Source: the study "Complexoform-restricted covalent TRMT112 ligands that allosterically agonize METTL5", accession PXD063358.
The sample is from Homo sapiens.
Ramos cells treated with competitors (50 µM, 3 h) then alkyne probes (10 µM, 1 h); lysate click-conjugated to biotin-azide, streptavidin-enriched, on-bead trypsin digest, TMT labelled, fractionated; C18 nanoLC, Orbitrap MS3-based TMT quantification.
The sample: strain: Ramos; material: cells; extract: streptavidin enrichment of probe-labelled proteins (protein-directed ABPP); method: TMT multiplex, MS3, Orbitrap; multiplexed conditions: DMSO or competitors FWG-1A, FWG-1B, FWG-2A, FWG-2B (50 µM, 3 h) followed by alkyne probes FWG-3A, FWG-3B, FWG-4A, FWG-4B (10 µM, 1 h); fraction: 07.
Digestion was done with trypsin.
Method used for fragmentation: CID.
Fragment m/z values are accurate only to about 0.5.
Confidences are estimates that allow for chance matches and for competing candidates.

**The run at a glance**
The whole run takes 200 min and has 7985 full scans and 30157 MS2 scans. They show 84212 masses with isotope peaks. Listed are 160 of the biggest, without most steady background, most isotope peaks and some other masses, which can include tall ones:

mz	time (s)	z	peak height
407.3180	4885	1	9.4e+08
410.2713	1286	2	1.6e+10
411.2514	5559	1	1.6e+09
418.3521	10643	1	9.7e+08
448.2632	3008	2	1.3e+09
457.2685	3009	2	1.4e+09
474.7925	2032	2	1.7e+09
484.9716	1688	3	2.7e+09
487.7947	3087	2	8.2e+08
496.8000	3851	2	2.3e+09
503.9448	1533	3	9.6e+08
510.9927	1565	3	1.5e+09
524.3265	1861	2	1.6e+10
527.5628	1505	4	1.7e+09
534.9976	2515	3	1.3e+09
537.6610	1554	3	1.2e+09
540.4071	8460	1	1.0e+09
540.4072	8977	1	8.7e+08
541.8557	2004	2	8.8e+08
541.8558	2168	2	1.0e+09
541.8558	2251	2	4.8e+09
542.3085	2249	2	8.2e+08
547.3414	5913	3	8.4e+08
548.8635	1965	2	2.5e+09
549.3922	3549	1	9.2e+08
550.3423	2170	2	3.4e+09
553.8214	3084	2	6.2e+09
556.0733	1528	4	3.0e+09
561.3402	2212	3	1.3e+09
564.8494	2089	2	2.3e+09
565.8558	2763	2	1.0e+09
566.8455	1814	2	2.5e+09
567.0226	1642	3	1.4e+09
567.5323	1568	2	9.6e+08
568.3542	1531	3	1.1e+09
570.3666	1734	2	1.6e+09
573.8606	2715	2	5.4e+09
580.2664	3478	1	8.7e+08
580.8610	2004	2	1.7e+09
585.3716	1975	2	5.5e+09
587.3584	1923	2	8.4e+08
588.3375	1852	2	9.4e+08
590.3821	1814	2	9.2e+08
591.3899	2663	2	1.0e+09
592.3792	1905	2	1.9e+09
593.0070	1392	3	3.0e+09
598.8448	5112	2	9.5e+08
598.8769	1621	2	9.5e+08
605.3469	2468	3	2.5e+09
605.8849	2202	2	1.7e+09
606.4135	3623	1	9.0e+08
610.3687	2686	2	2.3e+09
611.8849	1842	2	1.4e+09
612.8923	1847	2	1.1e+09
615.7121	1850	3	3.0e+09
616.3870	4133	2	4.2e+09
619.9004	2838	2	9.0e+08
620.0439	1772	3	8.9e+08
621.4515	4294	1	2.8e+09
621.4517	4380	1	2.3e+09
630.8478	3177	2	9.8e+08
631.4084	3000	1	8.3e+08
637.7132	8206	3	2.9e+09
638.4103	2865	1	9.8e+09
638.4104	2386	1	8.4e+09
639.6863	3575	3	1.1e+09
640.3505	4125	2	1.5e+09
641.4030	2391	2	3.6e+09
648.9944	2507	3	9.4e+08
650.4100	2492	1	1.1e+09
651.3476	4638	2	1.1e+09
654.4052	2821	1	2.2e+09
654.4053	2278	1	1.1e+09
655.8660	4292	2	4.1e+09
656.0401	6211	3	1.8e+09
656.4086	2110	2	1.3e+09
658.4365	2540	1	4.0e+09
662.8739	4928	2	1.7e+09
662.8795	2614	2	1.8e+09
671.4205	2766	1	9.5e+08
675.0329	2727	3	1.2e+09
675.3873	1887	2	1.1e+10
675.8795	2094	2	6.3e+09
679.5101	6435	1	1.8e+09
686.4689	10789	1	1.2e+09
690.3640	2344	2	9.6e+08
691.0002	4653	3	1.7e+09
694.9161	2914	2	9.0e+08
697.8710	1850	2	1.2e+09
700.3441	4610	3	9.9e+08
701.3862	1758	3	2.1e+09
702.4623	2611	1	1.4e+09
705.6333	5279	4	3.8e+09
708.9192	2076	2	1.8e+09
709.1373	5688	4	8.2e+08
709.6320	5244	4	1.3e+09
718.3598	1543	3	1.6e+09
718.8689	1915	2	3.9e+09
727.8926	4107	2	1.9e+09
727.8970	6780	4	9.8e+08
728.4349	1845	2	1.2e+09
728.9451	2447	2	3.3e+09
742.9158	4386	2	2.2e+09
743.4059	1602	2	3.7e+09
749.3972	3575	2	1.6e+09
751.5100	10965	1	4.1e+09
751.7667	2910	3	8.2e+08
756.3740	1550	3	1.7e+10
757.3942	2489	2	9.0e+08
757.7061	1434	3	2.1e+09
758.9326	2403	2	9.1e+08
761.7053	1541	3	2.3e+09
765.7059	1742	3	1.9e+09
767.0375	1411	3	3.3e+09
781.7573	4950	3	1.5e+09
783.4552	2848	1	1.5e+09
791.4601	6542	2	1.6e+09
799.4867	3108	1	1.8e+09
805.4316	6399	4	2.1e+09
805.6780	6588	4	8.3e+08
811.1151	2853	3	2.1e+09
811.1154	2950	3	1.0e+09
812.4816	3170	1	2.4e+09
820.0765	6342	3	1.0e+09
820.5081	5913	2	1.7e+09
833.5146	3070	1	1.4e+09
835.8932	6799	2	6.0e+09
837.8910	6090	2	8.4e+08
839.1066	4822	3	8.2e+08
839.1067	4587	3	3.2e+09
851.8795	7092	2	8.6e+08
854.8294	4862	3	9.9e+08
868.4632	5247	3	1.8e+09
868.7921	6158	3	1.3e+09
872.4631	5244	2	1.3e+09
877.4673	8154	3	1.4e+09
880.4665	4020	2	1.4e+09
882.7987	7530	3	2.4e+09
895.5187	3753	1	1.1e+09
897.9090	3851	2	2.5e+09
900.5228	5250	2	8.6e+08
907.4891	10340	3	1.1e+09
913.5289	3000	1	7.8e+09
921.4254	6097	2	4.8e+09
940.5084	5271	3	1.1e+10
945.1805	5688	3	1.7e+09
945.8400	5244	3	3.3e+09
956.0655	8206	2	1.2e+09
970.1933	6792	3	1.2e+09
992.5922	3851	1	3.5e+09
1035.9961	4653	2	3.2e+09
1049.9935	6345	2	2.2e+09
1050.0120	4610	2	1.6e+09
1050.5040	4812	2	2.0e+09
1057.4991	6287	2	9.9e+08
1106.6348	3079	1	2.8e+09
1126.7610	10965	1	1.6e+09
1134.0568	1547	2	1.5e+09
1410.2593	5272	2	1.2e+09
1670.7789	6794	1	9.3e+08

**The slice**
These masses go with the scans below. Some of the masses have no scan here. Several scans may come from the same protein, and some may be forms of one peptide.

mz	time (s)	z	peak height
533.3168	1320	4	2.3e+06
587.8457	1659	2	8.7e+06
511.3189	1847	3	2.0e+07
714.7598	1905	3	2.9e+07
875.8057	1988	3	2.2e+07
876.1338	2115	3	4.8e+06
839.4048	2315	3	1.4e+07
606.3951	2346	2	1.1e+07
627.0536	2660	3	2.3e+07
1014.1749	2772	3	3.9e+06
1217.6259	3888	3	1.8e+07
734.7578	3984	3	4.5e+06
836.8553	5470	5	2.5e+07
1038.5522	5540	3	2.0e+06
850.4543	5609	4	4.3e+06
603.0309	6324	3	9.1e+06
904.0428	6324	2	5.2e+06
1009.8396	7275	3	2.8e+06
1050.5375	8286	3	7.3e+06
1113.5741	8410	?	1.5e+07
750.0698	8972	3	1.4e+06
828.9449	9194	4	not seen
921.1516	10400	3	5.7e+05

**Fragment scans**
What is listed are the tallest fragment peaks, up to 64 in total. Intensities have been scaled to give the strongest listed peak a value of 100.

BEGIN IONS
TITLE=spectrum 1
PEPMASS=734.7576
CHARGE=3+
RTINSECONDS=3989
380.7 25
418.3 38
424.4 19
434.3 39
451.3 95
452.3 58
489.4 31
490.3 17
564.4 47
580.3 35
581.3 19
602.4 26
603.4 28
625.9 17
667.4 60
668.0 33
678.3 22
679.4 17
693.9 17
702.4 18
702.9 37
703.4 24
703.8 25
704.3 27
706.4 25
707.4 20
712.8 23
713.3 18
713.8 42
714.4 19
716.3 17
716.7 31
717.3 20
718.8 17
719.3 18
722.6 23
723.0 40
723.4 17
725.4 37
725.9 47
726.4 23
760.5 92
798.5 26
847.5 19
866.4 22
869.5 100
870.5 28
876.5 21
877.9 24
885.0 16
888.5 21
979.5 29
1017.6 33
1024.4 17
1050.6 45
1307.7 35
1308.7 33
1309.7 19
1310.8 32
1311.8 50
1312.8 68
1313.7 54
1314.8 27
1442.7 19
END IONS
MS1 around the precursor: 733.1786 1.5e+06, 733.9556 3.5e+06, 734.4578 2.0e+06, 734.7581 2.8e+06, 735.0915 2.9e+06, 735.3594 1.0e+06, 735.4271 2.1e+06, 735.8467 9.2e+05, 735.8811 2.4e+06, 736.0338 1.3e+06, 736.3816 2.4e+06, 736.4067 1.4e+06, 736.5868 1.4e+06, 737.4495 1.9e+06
Best hit: (+304.21)-EPGPIAPSTNSSPVLK(+304.21)
ID confidence: highly likely
Protein: Separin (ESPL1, Q14674)
Interpreted peaks:
451.3 → y1 +K(+304.21)
564.4 → y2 +L
760.5 → y4 +PV
380.7 → y4++
847.5 → y5 +S
424.4 → y5++
667.4 → y10++
702.9 → y11++ +A
885.0 → y15++
434.3 → b1 +(+304.21)-E
798.5 → b5
869.5 → b6 +A
678.3 → b11++
1442.7 → b12 +S
693.9 → y11-H2O++
625.9 → b10-H2O++
870.5 → b6 isotope

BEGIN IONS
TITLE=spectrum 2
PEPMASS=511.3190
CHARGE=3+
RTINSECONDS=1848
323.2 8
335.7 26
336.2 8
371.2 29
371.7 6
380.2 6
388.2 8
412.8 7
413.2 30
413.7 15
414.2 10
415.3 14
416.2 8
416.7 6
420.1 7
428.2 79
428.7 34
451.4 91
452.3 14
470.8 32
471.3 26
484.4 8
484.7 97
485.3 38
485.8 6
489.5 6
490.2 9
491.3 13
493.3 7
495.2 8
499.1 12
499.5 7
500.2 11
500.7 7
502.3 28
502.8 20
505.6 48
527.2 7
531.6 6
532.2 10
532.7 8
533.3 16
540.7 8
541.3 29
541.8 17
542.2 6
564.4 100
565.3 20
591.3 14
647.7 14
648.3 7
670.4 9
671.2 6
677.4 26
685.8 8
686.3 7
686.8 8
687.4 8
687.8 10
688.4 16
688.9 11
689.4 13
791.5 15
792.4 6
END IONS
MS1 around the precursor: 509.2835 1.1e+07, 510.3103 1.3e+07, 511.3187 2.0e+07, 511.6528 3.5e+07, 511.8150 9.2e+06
Best hit: (+304.21)-VEHANIIK(+304.21)
ID confidence: almost certain
Protein: PAS domain-containing serine/threonine-protein kinase (PASK, Q96RG2)
Interpreted peaks:
451.4 → y1 +K(+304.21)
564.4 → y2 +I
677.4 → y3 +I
791.5 → y4 +N
533.3 → b2 +(+304.21)-VE
670.4 → b3 +H
335.7 → b3++
428.2 → b5++ +AN
484.7 → b6++ +I
541.3 → b7++ +I
505.6 → p-H2O+++
452.3 → y1 isotope
565.3 → y2 isotope
792.4 → y4 isotope

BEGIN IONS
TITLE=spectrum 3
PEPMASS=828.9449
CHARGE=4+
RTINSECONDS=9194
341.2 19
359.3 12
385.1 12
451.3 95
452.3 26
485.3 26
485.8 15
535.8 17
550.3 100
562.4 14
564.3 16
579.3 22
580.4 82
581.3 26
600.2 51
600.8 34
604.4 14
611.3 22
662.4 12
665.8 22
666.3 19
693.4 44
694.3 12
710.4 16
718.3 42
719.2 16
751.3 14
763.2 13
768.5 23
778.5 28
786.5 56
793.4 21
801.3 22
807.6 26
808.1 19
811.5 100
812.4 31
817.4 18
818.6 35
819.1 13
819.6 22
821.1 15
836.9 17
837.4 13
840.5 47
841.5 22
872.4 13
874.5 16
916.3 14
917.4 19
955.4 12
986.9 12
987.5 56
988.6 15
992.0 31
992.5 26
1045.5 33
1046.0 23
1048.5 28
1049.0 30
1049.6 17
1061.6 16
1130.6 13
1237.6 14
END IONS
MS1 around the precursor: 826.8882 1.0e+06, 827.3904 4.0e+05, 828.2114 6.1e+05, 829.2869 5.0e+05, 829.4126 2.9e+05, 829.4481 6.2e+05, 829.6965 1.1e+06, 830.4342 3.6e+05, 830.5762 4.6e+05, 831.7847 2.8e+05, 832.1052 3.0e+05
Best hit: (+304.21)-AVENPTATEIQDVC(+57.02)SAVGLNVFLEK(+304.21)
ID confidence: almost certain
Protein: Signal recognition particle 19 kDa protein (SRP19, P09132)
Interpreted peaks:
451.3 → y1 +K(+304.21)
580.4 → y2 +E
693.4 → y3 +L
840.5 → y4 +F
821.1 → y12++
992.0 → y15++ +QDV
1049.0 → y16++ +I
604.4 → b3 +(+304.21)-AVE
718.3 → b4 +N
987.5 → b7 +PTA
836.9 → b13++
917.4 → b14++ +C(+57.02)
1045.5 → b17++ +SAV
1130.6 → b19++ +GL
1237.6 → b21++ +NV
778.5 → b12-H2O++
452.3 → y1 isotope
581.3 → y2 isotope
694.3 → y3 isotope
719.2 → b4 isotope
841.5 → y4 isotope
988.6 → b7 isotope

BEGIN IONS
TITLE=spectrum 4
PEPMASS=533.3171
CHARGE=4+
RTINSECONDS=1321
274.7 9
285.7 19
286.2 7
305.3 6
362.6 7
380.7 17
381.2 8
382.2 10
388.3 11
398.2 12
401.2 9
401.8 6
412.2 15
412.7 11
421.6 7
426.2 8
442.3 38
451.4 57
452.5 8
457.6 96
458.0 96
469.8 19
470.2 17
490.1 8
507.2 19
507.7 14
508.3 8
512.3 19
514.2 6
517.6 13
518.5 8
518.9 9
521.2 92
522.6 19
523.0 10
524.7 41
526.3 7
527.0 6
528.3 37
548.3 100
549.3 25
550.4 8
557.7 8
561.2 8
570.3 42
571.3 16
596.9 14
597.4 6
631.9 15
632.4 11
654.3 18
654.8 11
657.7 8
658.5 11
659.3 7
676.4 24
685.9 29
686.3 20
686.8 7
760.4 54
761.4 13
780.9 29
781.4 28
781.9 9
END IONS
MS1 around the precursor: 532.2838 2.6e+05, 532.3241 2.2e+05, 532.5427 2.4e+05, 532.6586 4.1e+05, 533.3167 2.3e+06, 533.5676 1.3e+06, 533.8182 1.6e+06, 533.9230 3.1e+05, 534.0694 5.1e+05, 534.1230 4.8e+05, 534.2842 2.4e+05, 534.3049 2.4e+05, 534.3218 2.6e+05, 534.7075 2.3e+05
Best hit: (+304.21)-HQPGVDK(+304.21)PDPK(+304.21)
ID confidence: almost certain
Protein: Interferon regulatory factor 2 (IRF2, P14316)
Interpreted peaks:
451.4 → y1 +K(+304.21)
548.3 → y2 +P
760.4 → y4 +PD
596.9 → y5++ +K(+304.21)
654.3 → y6++ +D
780.9 → y9++ +PGV
521.2 → y9+++
442.3 → b1 +(+304.21)-H
570.3 → b2 +Q
285.7 → b2++
412.2 → b5++ +PGV
685.9 → b7++ +DK(+304.21)
457.6 → b7+++
469.8 → b6++ or y7+++
452.5 → y1 isotope
549.3 → y2 isotope
571.3 → b2 isotope
761.4 → y4 isotope

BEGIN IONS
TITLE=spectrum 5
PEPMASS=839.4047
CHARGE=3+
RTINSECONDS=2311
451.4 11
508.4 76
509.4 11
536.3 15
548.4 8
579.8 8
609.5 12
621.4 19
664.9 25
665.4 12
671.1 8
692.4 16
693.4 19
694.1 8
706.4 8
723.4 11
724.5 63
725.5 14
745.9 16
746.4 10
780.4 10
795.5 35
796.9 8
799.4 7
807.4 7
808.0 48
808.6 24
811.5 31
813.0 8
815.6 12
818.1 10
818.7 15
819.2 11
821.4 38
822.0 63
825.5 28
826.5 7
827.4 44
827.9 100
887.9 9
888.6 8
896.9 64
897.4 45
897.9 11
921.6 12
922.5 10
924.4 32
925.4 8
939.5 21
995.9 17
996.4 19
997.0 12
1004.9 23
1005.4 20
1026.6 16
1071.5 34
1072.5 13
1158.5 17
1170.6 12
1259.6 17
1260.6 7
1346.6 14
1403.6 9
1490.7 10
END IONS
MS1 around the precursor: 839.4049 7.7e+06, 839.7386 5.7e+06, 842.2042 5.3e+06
Best hit: (+304.21)-SC(+57.02)SGVEFSTSGSSNTDTGK(+304.21)
ID confidence: almost certain
Protein: Non-selective voltage-gated ion channel VDAC2 (VDAC2, P45880)
Interpreted peaks:
451.4 → y1 +K(+304.21)
508.4 → y2 +G
609.5 → y3 +T
724.5 → y4 +D
825.5 → y5 +T
939.5 → y6 +N
1026.6 → y7 +S
1170.6 → y9 +GS
723.4 → y12++ +STS
796.9 → y13++ +F
795.5 → b5
924.4 → b6 +E
1071.5 → b7 +F
1158.5 → b8 +S
579.8 → b8++
1259.6 → b9 +T
1346.6 → b10 +S
1403.6 → b11 +G
1490.7 → b12 +S
745.9 → b12++
896.9 → b15++ +SNT
1004.9 → b17++ +DT
706.4 → y4-H2O
807.4 → y5-H2O
921.6 → y6-H2O
664.9 → b10-H2O++
693.4 → b11-H2O++
780.4 → b13-H2O++
887.9 → b15-H2O++
621.4 → b9-H2O++ or b3-H2O
509.4 → y2 isotope
725.5 → y4 isotope
826.5 → y5 isotope
925.4 → b6 isotope
1072.5 → b7 isotope
1260.6 → b9 isotope

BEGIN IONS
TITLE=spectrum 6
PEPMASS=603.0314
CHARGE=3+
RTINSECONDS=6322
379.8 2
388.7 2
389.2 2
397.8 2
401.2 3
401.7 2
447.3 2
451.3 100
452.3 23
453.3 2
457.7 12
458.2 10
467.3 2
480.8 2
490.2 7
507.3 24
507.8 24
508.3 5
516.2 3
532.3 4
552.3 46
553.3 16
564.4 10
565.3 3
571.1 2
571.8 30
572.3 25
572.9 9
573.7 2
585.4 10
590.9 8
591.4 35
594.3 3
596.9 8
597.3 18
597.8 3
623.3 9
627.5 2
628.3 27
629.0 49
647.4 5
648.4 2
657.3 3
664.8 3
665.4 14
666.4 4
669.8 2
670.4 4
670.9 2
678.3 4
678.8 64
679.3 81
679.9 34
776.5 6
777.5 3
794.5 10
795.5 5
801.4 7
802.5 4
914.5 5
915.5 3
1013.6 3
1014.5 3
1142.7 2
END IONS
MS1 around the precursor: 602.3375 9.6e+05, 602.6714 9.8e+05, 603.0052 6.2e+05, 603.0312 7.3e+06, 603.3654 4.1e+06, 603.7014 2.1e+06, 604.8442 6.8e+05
Best hit: (+304.21)-LNPGDIVELTK(+304.21)
ID confidence: almost certain
Protein: Proto-oncogene vav (VAV1, P15498)
Interpreted peaks:
451.3 → y1 +K(+304.21)
552.3 → y2 +T
665.4 → y3 +L
794.5 → y4 +E
447.3 → y5++ +V
532.3 → b2 +(+304.21)-LN
801.4 → b5 +PGD
401.2 → b5++
914.5 → b6 +I
457.7 → b6++
1013.6 → b7 +V
507.3 → b7++
1142.7 → b8 +E
571.8 → b8++
628.3 → b9++ +L
679.3 → b10++ +T
647.4 → y3-H2O
776.5 → y4-H2O
597.3 → p-H2O+++
452.3 → y1 isotope
553.3 → y2 isotope
666.4 → y3 isotope
795.5 → y4 isotope
802.5 → b5 isotope
915.5 → b6 isotope
1014.5 → b7 isotope

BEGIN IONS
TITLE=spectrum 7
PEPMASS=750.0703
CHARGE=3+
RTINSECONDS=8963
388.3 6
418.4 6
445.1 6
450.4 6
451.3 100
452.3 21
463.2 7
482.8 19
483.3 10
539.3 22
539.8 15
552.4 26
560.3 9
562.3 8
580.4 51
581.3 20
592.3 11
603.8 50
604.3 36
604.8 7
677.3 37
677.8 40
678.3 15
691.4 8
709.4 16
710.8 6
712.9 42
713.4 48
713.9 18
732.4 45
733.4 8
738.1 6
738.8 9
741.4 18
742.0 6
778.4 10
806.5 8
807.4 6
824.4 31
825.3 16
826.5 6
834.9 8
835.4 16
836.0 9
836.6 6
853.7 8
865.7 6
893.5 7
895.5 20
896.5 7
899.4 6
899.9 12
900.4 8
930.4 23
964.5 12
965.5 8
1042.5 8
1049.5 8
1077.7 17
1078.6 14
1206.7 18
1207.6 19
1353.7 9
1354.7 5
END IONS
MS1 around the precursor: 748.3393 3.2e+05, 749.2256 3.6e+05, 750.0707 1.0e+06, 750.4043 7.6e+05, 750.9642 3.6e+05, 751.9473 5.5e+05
Best hit: (+304.21)-LAAFADALEFADEEK(+304.21)
ID confidence: almost certain
Protein: Polynucleotide 5'-hydroxyl-kinase NOL9 (NOL9, Q5SY16)
Interpreted peaks:
451.3 → y1 +K(+304.21)
580.4 → y2 +E
709.4 → y3 +E
824.4 → y4 +D
895.5 → y5 +A
1042.5 → y6 +F
418.4 → b1 +(+304.21)-L
560.3 → b3 +AA
778.4 → b5 +FA
893.5 → b6 +D
964.5 → b7 +A
482.8 → b7++
1077.7 → b8 +L
539.3 → b8++
1206.7 → b9 +E
603.8 → b9++
1353.7 → b10 +F
677.8 → b10++
712.9 → b11++ +A
835.4 → b13++ +DE
899.9 → b14++ +E
562.3 → y2-H2O
691.4 → y3-H2O
806.5 → y4-H2O
836.0 → y12-H2O++
452.3 → y1 isotope
581.3 → y2 isotope
825.3 → y4 isotope
896.5 → y5 isotope
965.5 → b7 isotope
1078.6 → b8 isotope
1354.7 → b10 isotope

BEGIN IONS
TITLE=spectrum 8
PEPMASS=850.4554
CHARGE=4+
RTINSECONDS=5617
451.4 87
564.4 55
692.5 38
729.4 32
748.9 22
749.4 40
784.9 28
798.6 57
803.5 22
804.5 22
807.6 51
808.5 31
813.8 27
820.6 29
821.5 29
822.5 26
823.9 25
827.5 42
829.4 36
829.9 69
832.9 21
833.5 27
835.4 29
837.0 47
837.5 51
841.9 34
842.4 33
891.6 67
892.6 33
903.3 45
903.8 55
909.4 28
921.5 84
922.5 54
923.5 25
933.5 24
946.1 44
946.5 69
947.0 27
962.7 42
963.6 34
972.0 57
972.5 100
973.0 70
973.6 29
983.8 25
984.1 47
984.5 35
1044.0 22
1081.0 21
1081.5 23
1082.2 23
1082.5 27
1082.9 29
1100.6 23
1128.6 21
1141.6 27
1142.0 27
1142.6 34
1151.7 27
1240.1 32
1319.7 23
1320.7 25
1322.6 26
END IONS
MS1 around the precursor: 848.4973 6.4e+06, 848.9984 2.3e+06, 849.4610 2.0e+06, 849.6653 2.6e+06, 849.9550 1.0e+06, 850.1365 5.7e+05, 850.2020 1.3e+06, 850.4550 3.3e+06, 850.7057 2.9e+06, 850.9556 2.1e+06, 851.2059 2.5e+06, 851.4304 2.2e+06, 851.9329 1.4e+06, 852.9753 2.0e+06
Best hit: (+304.21)-EC(+57.02)TLLPETAHPDAAFQLTHAAQQLK(+304.21)
ID confidence: almost certain
Protein: Integrator complex subunit 14 (INTS14, Q96SY0)
Interpreted peaks:
451.4 → y1 +K(+304.21)
564.4 → y2 +L
692.5 → y3 +Q
820.6 → y4 +Q
891.6 → y5 +A
962.7 → y6 +A
972.5 → y15++
1240.1 → y20++
921.5 → b5
1319.7 → b9
835.4 → b12++ +HPD
1044.0 → b16++
837.0 → b20+++
903.3 → b22+++ +AQ
946.1 → b23+++ +Q
803.5 → y4-NH3
1141.6 → b18-H2O++
892.6 → y5 isotope
922.5 → b5 isotope

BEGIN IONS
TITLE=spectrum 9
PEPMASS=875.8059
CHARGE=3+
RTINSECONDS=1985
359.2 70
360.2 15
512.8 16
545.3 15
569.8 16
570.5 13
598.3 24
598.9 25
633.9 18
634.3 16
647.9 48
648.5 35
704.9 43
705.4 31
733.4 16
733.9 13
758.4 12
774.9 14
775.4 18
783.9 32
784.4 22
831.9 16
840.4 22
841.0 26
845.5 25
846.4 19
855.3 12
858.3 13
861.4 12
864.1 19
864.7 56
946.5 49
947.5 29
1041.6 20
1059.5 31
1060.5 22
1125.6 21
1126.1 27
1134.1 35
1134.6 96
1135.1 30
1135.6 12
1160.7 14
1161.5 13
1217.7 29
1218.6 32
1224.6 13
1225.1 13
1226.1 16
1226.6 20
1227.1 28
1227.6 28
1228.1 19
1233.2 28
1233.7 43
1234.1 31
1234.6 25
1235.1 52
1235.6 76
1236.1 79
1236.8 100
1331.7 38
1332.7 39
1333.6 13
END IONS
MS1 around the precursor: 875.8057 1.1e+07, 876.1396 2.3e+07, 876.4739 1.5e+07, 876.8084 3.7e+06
Best hit: (+304.21)-K(+304.21)GTENGVNGTLTSNVADSPR
ID confidence: almost certain
Protein: Translocating chain-associated membrane protein 1 (TRAM1, Q15629)
Interpreted peaks:
359.2 → y3 +SPR
545.3 → y5 +AD
758.4 → y7 +NV
845.5 → y8 +S
946.5 → y9 +T
1059.5 → y10 +L
1160.7 → y11 +T
1217.7 → y12 +G
1331.7 → y13 +N
512.8 → b4++
569.8 → b5++ +N
598.3 → b6++ +G
647.9 → b7++ +V
704.9 → b8++ +N
733.4 → b9++ +G
783.9 → b10++ +T
840.4 → b11++ +L
1134.1 → b17++
1226.1 → b19++ +SP
360.2 → y3 isotope
947.5 → y9 isotope
1060.5 → y10 isotope
1161.5 → y11 isotope
1332.7 → y13 isotope

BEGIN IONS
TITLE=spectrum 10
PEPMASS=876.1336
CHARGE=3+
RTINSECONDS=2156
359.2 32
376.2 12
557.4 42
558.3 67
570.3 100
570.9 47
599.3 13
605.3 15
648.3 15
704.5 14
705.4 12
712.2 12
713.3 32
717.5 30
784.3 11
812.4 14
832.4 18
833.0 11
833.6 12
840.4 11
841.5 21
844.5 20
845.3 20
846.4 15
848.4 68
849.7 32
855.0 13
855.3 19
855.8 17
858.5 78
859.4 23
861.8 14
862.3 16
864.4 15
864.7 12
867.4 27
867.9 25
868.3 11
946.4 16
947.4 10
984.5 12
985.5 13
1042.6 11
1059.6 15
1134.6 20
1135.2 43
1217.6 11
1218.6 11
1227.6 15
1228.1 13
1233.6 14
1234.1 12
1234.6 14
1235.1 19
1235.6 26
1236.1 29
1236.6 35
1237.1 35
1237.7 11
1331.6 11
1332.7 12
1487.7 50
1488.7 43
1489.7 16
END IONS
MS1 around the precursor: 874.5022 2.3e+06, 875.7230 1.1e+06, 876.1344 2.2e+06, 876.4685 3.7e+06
Against scan 9, the neutral mass is about 0.98 Da heavier. The peaks in common include scan 9's b10++, b17++, y3, y8, y9, y10, y12 and y13.
Best hit: (+304.21)-K(+304.21)GTEN(+0.98)GVNGTLTSNVADSPR
ID confidence: highly likely
Protein: Translocating chain-associated membrane protein 1 (TRAM1, Q15629)
Interpreted peaks:
359.2 → y3 +SPR
845.3 → y8
946.4 → y9 +T
1059.6 → y10 +L
1217.6 → y12 +GT
1331.6 → y13 +N
1487.7 → y15 +GV
570.3 → b5++
648.3 → b7++ +GV
784.3 → b10++ +NGT
1134.6 → b17++
867.4 → a3
947.4 → y9 isotope
1488.7 → y15 isotope

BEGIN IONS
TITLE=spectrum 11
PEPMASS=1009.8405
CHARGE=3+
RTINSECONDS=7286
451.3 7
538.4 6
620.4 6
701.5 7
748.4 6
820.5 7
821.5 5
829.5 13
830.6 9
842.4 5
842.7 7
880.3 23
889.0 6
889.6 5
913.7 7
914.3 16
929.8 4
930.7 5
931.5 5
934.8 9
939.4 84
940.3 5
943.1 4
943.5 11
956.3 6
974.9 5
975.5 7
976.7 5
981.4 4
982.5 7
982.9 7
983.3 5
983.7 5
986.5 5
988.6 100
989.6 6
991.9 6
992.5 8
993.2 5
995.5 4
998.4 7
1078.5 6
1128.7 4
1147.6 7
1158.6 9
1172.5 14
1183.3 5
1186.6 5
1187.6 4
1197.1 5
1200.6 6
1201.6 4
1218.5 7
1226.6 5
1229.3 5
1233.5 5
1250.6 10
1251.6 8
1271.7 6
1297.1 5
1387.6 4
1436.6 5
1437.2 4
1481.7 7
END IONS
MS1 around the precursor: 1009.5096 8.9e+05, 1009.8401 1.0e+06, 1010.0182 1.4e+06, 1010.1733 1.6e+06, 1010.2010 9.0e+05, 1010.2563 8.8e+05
Best hit: (+304.21)-TLTPIIQEYFEHGDTNEVAEM(+15.99)LR with an M+1 precursor
ID confidence: more likely than not
Protein: Programmed cell death protein 4 (PDCD4, Q53EL6), if the peptide is right
Interpreted peaks:
1078.5 → y9
1250.6 → y11 +GD
1387.6 → y12 +H
914.3 → y15++ +YFE
620.4 → b3 +(+304.21)-TLT
943.5 → b6 +PII
1200.6 → b8 +QE
820.5 → b11++ +YFE
889.0 → b12++ +H
880.3 → b12-H2O++ or b12-NH3++
1201.6 → b8 isotope
1251.6 → y11 isotope

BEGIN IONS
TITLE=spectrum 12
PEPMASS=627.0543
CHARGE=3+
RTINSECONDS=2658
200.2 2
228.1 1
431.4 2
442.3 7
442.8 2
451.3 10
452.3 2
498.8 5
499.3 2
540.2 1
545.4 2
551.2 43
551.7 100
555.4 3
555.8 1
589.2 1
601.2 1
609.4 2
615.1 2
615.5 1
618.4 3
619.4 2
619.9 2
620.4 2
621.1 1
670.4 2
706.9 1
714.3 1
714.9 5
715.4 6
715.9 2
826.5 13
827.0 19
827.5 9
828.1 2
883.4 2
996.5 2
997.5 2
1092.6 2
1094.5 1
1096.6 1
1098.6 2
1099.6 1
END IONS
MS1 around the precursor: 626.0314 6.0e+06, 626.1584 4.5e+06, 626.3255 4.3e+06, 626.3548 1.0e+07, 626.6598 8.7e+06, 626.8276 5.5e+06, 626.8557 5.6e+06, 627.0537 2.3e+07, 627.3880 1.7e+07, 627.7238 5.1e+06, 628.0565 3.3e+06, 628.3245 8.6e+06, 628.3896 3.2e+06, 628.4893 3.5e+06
Best hit: (+304.21)-FHYMLK(+304.21)K(+304.21)
ID confidence: highly likely
Protein: Nuclear receptor subfamily 1 group I member 2 (NR1I2, O75469)
Interpreted peaks:
451.3 → y1 +K(+304.21)
883.4 → b4
715.4 → b6++ +LK(+304.21)
555.4 → y4-H2O++

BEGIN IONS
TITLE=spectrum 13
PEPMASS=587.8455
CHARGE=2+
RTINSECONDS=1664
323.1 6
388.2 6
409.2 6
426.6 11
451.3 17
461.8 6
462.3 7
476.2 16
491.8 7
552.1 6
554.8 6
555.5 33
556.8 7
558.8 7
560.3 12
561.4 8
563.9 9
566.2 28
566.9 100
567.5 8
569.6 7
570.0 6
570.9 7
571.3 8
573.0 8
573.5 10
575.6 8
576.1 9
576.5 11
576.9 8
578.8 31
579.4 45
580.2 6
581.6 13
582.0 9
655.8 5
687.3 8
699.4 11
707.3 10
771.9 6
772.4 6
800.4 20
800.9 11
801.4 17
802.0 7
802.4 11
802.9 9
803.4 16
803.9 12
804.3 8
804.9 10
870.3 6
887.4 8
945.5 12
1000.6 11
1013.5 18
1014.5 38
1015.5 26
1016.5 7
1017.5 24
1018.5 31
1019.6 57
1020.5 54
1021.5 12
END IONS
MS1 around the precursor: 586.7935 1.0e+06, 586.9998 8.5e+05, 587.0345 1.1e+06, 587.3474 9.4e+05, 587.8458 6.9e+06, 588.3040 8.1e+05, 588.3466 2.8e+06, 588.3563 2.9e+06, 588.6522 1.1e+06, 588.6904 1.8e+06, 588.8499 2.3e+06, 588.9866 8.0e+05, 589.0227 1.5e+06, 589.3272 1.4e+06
Best hit: (+304.21)-GNPNLSLR
ID confidence: almost certain
Protein: Single-stranded DNA cytosine deaminase (AICDA, Q9GZX7)
Interpreted peaks:
699.4 → y6
476.2 → b2 +(+304.21)-GN
573.5 → b3 +P
687.3 → b4 +N
800.4 → b5 +L
887.4 → b6 +S
1000.6 → b7 +L
870.3 → b6-NH3
578.8 → p-H2O++

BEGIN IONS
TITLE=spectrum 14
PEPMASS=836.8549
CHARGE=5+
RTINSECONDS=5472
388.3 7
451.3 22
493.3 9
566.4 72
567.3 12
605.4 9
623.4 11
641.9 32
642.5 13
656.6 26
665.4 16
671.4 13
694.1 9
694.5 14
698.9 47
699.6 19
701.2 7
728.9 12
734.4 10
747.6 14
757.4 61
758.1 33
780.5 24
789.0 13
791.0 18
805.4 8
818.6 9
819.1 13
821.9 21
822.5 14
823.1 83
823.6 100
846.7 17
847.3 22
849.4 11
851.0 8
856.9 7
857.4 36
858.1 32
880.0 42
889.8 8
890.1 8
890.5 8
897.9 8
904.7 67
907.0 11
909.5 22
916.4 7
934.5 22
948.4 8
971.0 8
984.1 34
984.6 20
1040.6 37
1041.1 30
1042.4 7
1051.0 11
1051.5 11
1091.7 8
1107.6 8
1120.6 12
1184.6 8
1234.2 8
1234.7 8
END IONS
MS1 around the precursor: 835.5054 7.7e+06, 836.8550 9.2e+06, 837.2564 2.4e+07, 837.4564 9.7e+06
Best hit: (+304.21)-K(+304.21)TFPTVNPSTGEVIC(+57.02)QVAEGDK(+304.21)EDVDK(+304.21)
ID confidence: almost certain
Protein: Aldehyde dehydrogenase, mitochondrial (ALDH2, P05091)
Interpreted peaks:
451.3 → y1 +K(+304.21)
566.4 → y2 +D
665.4 → y3 +V
780.5 → y4 +D
909.5 → y5 +E
671.4 → y6++ +K(+304.21)
728.9 → y7++ +D
757.4 → y8++ +G
821.9 → y9++ +E
857.4 → y10++ +A
907.0 → y11++ +V
971.0 → y12++ +Q
1051.0 → y13++ +C(+57.02)
701.2 → y13+++
1107.6 → y14++ +I
493.3 → b3++ +(+304.21)-K(+304.21)TF
641.9 → b6++ +PTV
698.9 → b7++ +N
747.6 → b8++ +P
791.0 → b9++ +S
934.5 → b12++ +TGE
984.1 → b13++ +V
1040.6 → b14++ +I
1120.6 → b15++ +C(+57.02)
1184.6 → b16++ +Q
1234.7 → b17++ +V
567.3 → y2 isotope

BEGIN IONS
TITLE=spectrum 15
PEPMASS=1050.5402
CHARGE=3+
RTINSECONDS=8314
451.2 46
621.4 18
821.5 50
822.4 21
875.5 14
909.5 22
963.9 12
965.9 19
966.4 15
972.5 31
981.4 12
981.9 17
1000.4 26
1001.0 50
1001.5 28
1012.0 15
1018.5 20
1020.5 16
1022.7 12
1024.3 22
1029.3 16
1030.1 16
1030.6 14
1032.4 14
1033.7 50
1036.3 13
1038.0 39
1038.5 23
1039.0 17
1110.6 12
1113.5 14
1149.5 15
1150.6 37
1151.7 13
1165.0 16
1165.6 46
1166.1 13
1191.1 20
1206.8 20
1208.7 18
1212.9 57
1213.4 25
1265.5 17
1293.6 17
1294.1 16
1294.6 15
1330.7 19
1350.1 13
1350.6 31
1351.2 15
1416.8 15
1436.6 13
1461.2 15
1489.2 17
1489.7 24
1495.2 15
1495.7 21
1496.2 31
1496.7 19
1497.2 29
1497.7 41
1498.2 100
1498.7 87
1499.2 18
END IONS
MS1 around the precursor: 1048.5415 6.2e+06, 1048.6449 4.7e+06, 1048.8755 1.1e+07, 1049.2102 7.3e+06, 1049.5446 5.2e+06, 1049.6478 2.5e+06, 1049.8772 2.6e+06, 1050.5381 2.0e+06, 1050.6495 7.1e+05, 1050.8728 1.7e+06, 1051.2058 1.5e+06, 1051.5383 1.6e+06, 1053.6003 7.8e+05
Best hit: unknown

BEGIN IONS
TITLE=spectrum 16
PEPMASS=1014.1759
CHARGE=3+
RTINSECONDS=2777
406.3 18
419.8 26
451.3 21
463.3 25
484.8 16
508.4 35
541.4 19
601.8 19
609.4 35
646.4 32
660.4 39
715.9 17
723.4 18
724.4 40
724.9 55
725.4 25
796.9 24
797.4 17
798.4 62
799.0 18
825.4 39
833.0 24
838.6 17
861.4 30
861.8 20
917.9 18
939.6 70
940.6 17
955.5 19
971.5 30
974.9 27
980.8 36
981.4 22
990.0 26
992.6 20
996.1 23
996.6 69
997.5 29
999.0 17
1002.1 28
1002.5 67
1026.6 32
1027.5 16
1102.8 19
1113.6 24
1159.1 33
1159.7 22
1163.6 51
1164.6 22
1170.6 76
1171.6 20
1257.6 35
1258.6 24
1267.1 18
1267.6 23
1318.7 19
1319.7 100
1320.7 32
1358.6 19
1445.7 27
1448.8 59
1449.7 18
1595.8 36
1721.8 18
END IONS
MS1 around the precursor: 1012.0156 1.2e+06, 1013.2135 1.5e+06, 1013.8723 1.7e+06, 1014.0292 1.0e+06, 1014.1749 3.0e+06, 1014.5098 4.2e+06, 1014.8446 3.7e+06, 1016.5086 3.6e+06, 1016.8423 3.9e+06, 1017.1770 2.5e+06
Against scan 5, this peptide measures about 524.31 Da heavier. Recurring here: scan 5's y2, y3, y4, y5, y7, y9, y12++ and y13++. Moved by the same mass, divided by the ion's charge: scan 5's b5 to 1319.7 (b7 here), b6 to 1448.8 (b8 here), b7 to 1595.8 (b9 here), b15++ to 1159.1 (b17++ here), b17++ to 1267.1 (b19++ here).
Best hit: (+304.21)-TK(+304.21)SC(+47.98)SGVEFSTSGSSNTDTGK(+304.21)
ID confidence: highly likely
Protein: Non-selective voltage-gated ion channel VDAC2 (VDAC2, P45880)
Interpreted peaks:
451.3 → y1 +K(+304.21)
508.4 → y2 +G
609.4 → y3 +T
724.4 → y4 +D
825.4 → y5 +T
1026.6 → y7 +SN
1113.6 → y8 +S
1170.6 → y9 +G
1257.6 → y10 +S
1358.6 → y11 +T
1445.7 → y12 +S
723.4 → y12++
796.9 → y13++ +F
1721.8 → y14 +E
861.4 → y14++
406.3 → b1 +(+304.21)-T
838.6 → b2 +K(+304.21)
419.8 → b2++
463.3 → b3++ +S
1163.6 → b5 +C(+47.98)S
1319.7 → b7 +GV
660.4 → b7++
1448.8 → b8 +E
724.9 → b8++
1595.8 → b9 +F
798.4 → b9++
1159.1 → b17++
1267.1 → b19++ +DT
833.0 → b10-H2O++
955.5 → b13-H2O++
999.0 → b14-H2O++
939.6 → y6 or y16++
1027.5 → y7 isotope
1164.6 → b5 isotope
1171.6 → y9 isotope
1258.6 → y10 isotope
1320.7 → b7 isotope
1449.7 → b8 isotope

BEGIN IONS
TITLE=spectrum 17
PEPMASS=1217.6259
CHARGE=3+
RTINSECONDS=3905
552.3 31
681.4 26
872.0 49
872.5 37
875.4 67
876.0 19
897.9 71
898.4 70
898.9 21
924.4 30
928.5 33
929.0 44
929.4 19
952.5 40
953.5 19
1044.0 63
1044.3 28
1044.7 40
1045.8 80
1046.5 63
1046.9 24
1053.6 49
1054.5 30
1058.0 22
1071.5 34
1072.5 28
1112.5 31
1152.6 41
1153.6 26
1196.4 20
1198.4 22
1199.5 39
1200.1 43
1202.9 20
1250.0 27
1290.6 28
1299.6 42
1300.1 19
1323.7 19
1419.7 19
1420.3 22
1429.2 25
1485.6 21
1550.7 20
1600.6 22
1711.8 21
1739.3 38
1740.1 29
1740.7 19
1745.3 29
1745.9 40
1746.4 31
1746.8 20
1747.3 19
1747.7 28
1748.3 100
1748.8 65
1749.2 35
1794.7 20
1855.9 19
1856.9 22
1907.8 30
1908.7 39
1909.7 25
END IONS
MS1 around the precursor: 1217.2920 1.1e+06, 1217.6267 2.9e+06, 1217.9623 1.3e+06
Best hit: (+304.21)-SC(+57.02)SGVEFSTSGSSNTDTGK(+304.21)VTGTLETK(+304.21) with an M+1 precursor
ID confidence: about even
Next best: (+304.21)-SC(+57.02)SGVEFSTSGSSN(+0.98)TDTGK(+304.21)VTGTLETK(+304.21), less likely
Protein: Non-selective voltage-gated ion channel VDAC2 (VDAC2, P45880)
Interpreted peaks under the best match:
552.3 → y2 +TK(+304.21)
681.4 → y3 +E
952.5 → y6 +GTL
1053.6 → y7 +T
1152.6 → y8 +V
872.0 → y11++ +TGK(+304.21)
1196.4 → y18++
924.4 → b6
1071.5 → b7 +F
1907.8 → b16
1250.0 → b19++ +TGK(+304.21)
1429.2 → b23++
1485.6 → b24++ +L
1600.6 → b26++ +ET
953.5 → y6 isotope
1054.5 → y7 isotope
1072.5 → b7 isotope
1153.6 → y8 isotope
1908.7 → b16 isotope

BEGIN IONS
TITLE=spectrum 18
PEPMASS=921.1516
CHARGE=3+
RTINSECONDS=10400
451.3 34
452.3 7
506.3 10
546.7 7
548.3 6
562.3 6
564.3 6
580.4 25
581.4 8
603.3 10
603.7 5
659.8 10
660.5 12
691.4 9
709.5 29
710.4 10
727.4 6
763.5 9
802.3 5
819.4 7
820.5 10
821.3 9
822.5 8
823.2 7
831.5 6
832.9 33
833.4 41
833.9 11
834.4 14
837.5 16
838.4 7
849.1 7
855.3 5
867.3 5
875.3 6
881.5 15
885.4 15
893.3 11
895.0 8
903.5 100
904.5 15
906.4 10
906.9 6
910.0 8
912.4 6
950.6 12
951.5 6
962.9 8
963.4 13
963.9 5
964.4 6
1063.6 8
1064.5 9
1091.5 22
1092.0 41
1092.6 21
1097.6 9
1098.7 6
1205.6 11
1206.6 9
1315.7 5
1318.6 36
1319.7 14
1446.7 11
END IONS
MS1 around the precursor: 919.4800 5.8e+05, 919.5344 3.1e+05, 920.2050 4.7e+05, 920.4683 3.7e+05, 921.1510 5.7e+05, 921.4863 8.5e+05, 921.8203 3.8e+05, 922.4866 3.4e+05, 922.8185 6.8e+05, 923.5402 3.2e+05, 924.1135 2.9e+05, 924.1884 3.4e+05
Best hit: (+304.21)-DTELAEELLQW(+31.99)FLQEEK(+304.21)
ID confidence: highly likely
Protein: Clathrin heavy chain 1 (CLTC, Q00610)
Interpreted peaks:
451.3 → y1 +K(+304.21)
580.4 → y2 +E
709.5 → y3 +E
837.5 → y4 +Q
950.6 → y5 +L
1097.6 → y6 +F
1315.7 → y7 +W(+31.99)
763.5 → b4
963.4 → b6 +AE
1205.6 → b8 +EL
603.3 → b8++
1318.6 → b9 +L
659.8 → b9++
1446.7 → b10 +Q
833.4 → b11++ +W(+31.99)
906.4 → b12++ +F
1092.0 → b15++ +LQE
562.3 → y2-H2O
691.4 → y3-H2O
819.4 → y4-H2O
820.5 → y4-NH3
1064.5 → a7
452.3 → y1 isotope
581.4 → y2 isotope
710.4 → y3 isotope
838.4 → y4 isotope
951.5 → y5 isotope
1098.7 → y6 isotope
1206.6 → b8 isotope
1319.7 → b9 isotope

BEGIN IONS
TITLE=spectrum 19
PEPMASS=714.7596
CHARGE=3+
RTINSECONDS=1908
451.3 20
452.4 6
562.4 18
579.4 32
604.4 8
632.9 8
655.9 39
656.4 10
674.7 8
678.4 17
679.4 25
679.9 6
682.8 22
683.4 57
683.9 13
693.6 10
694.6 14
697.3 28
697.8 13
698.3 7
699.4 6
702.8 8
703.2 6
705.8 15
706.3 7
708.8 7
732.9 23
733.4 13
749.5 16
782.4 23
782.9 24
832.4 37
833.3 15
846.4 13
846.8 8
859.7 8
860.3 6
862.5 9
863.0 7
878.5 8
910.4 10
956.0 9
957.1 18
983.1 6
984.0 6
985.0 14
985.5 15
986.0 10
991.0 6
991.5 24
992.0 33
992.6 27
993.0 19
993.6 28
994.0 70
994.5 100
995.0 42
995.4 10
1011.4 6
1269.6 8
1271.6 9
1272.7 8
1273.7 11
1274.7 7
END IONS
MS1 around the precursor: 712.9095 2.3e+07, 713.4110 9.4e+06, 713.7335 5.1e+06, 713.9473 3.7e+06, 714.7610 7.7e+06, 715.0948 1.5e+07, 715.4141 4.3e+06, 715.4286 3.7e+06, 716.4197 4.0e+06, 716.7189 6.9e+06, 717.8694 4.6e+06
Best hit: (+304.21)-NGQIDK(+304.21)EAVQK(+304.21)
ID confidence: almost certain
Protein: ATP-dependent 6-phosphofructokinase, platelet type (PFKP, Q01813)
Interpreted peaks:
451.3 → y1 +K(+304.21)
579.4 → y2 +Q
678.4 → y3 +V
749.5 → y4 +A
878.5 → y5 +E
655.9 → y6++ +K(+304.21)
862.5 → y10++
604.4 → b3 +(+304.21)-NGQ
832.4 → b5 +ID
632.9 → b6++ +K(+304.21)
697.3 → b7++ +E
732.9 → b8++ +A
782.4 → b9++ +V
846.4 → b10++ +Q
562.4 → y2-NH3
708.8 → p-H2O+++
452.4 → y1 isotope
833.3 → b5 isotope

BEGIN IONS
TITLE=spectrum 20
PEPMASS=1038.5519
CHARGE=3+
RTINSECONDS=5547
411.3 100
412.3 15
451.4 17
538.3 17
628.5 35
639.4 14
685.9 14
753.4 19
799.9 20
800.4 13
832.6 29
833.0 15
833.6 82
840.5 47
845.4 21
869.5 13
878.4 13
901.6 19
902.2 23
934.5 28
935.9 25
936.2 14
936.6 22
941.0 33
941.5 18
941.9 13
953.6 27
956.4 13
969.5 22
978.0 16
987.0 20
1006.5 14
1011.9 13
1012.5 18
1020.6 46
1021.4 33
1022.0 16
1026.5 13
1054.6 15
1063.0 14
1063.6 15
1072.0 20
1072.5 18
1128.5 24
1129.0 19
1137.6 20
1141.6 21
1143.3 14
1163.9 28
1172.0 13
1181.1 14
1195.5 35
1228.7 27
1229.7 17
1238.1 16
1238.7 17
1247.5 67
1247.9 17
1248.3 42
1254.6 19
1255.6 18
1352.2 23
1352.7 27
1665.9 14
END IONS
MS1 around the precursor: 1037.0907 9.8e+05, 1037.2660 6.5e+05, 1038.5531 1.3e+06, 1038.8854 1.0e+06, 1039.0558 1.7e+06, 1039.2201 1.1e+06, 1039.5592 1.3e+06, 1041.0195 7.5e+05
Best hit: (+304.21)-GLQEHSISVDLDSSLSSTLSNTSK(+304.21)
ID confidence: almost certain
Protein: TBC1 domain family member 1 (TBC1D1, Q86TI0)
Interpreted peaks:
451.4 → y1 +K(+304.21)
538.3 → y2 +S
639.4 → y3 +T
753.4 → y4 +N
840.5 → y5 +S
953.6 → y6 +L
1054.6 → y7 +T
1141.6 → y8 +S
1228.7 → y9 +S
869.5 → b5
956.4 → b6 +S
628.5 → b9++ +ISV
685.9 → b10++ +D
799.9 → b12++ +LD
987.0 → b16++
1137.6 → b19++ +STL
1181.1 → b20++ +S
1238.1 → b21++ +N
936.6 → y6-NH3
1352.7 → b10-H2O
934.5 → b15-H2O++
978.0 → b16-H2O++
1072.0 → b18-H2O++
1229.7 → y9 isotope

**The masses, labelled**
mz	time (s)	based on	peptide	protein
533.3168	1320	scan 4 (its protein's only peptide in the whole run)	(+304.21)-HQPGVDK(+304.21)PDPK(+304.21)	IRF2 (rests on one peptide)
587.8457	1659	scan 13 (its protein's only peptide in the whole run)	(+304.21)-GNPNLSLR	AICDA (rests on one peptide)
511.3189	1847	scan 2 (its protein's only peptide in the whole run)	(+304.21)-VEHANIIK(+304.21)	PASK (rests on one peptide)
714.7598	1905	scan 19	(+304.21)-NGQIDK(+304.21)EAVQK(+304.21)	PFKP
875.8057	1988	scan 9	(+304.21)-K(+304.21)GTENGVNGTLTSNVADSPR	TRAM1
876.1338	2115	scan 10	(+304.21)-K(+304.21)GTEN(+0.98)GVNGTLTSNVADSPR	TRAM1
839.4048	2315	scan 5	(+304.21)-SC(+57.02)SGVEFSTSGSSNTDTGK(+304.21)	VDAC2
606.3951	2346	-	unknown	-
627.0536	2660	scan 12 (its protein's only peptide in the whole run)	(+304.21)-FHYMLK(+304.21)K(+304.21)	NR1I2 (rests on one peptide)
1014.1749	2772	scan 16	(+304.21)-TK(+304.21)SC(+47.98)SGVEFSTSGSSNTDTGK(+304.21)	VDAC2
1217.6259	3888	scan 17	(+304.21)-SC(+57.02)SGVEFSTSGSSNTDTGK(+304.21)VTGTLETK(+304.21) with an M+1 precursor (uncertain)	VDAC2
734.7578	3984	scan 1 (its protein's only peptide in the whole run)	(+304.21)-EPGPIAPSTNSSPVLK(+304.21)	ESPL1 (rests on one peptide)
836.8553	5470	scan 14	(+304.21)-K(+304.21)TFPTVNPSTGEVIC(+57.02)QVAEGDK(+304.21)EDVDK(+304.21)	ALDH2
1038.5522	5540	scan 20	(+304.21)-GLQEHSISVDLDSSLSSTLSNTSK(+304.21)	TBC1D1
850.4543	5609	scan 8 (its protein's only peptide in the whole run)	(+304.21)-EC(+57.02)TLLPETAHPDAAFQLTHAAQQLK(+304.21)	INTS14 (rests on one peptide)
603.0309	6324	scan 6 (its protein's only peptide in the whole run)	(+304.21)-LNPGDIVELTK(+304.21)	VAV1 (rests on one peptide)
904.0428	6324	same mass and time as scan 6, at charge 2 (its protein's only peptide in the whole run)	(+304.21)-LNPGDIVELTK(+304.21)	VAV1 (rests on one peptide)
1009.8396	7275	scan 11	(+304.21)-TLTPIIQEYFEHGDTNEVAEM(+15.99)LR with an M+1 precursor (uncertain)	PDCD4, if the peptide is right
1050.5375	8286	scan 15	unknown	-
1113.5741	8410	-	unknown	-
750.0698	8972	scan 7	(+304.21)-LAAFADALEFADEEK(+304.21)	NOL9
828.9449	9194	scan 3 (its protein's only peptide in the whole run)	(+304.21)-AVENPTATEIQDVC(+57.02)SAVGLNVFLEK(+304.21)	SRP19 (rests on one peptide)
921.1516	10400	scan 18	(+304.21)-DTELAEELLQW(+31.99)FLQEEK(+304.21)	CLTC

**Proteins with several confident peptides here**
- Scans 5, 16 and 17: 3 peptides of Non-selective voltage-gated ion channel VDAC2 (VDAC2, P45880). These scans cover residues 44-72 of its 294 residues.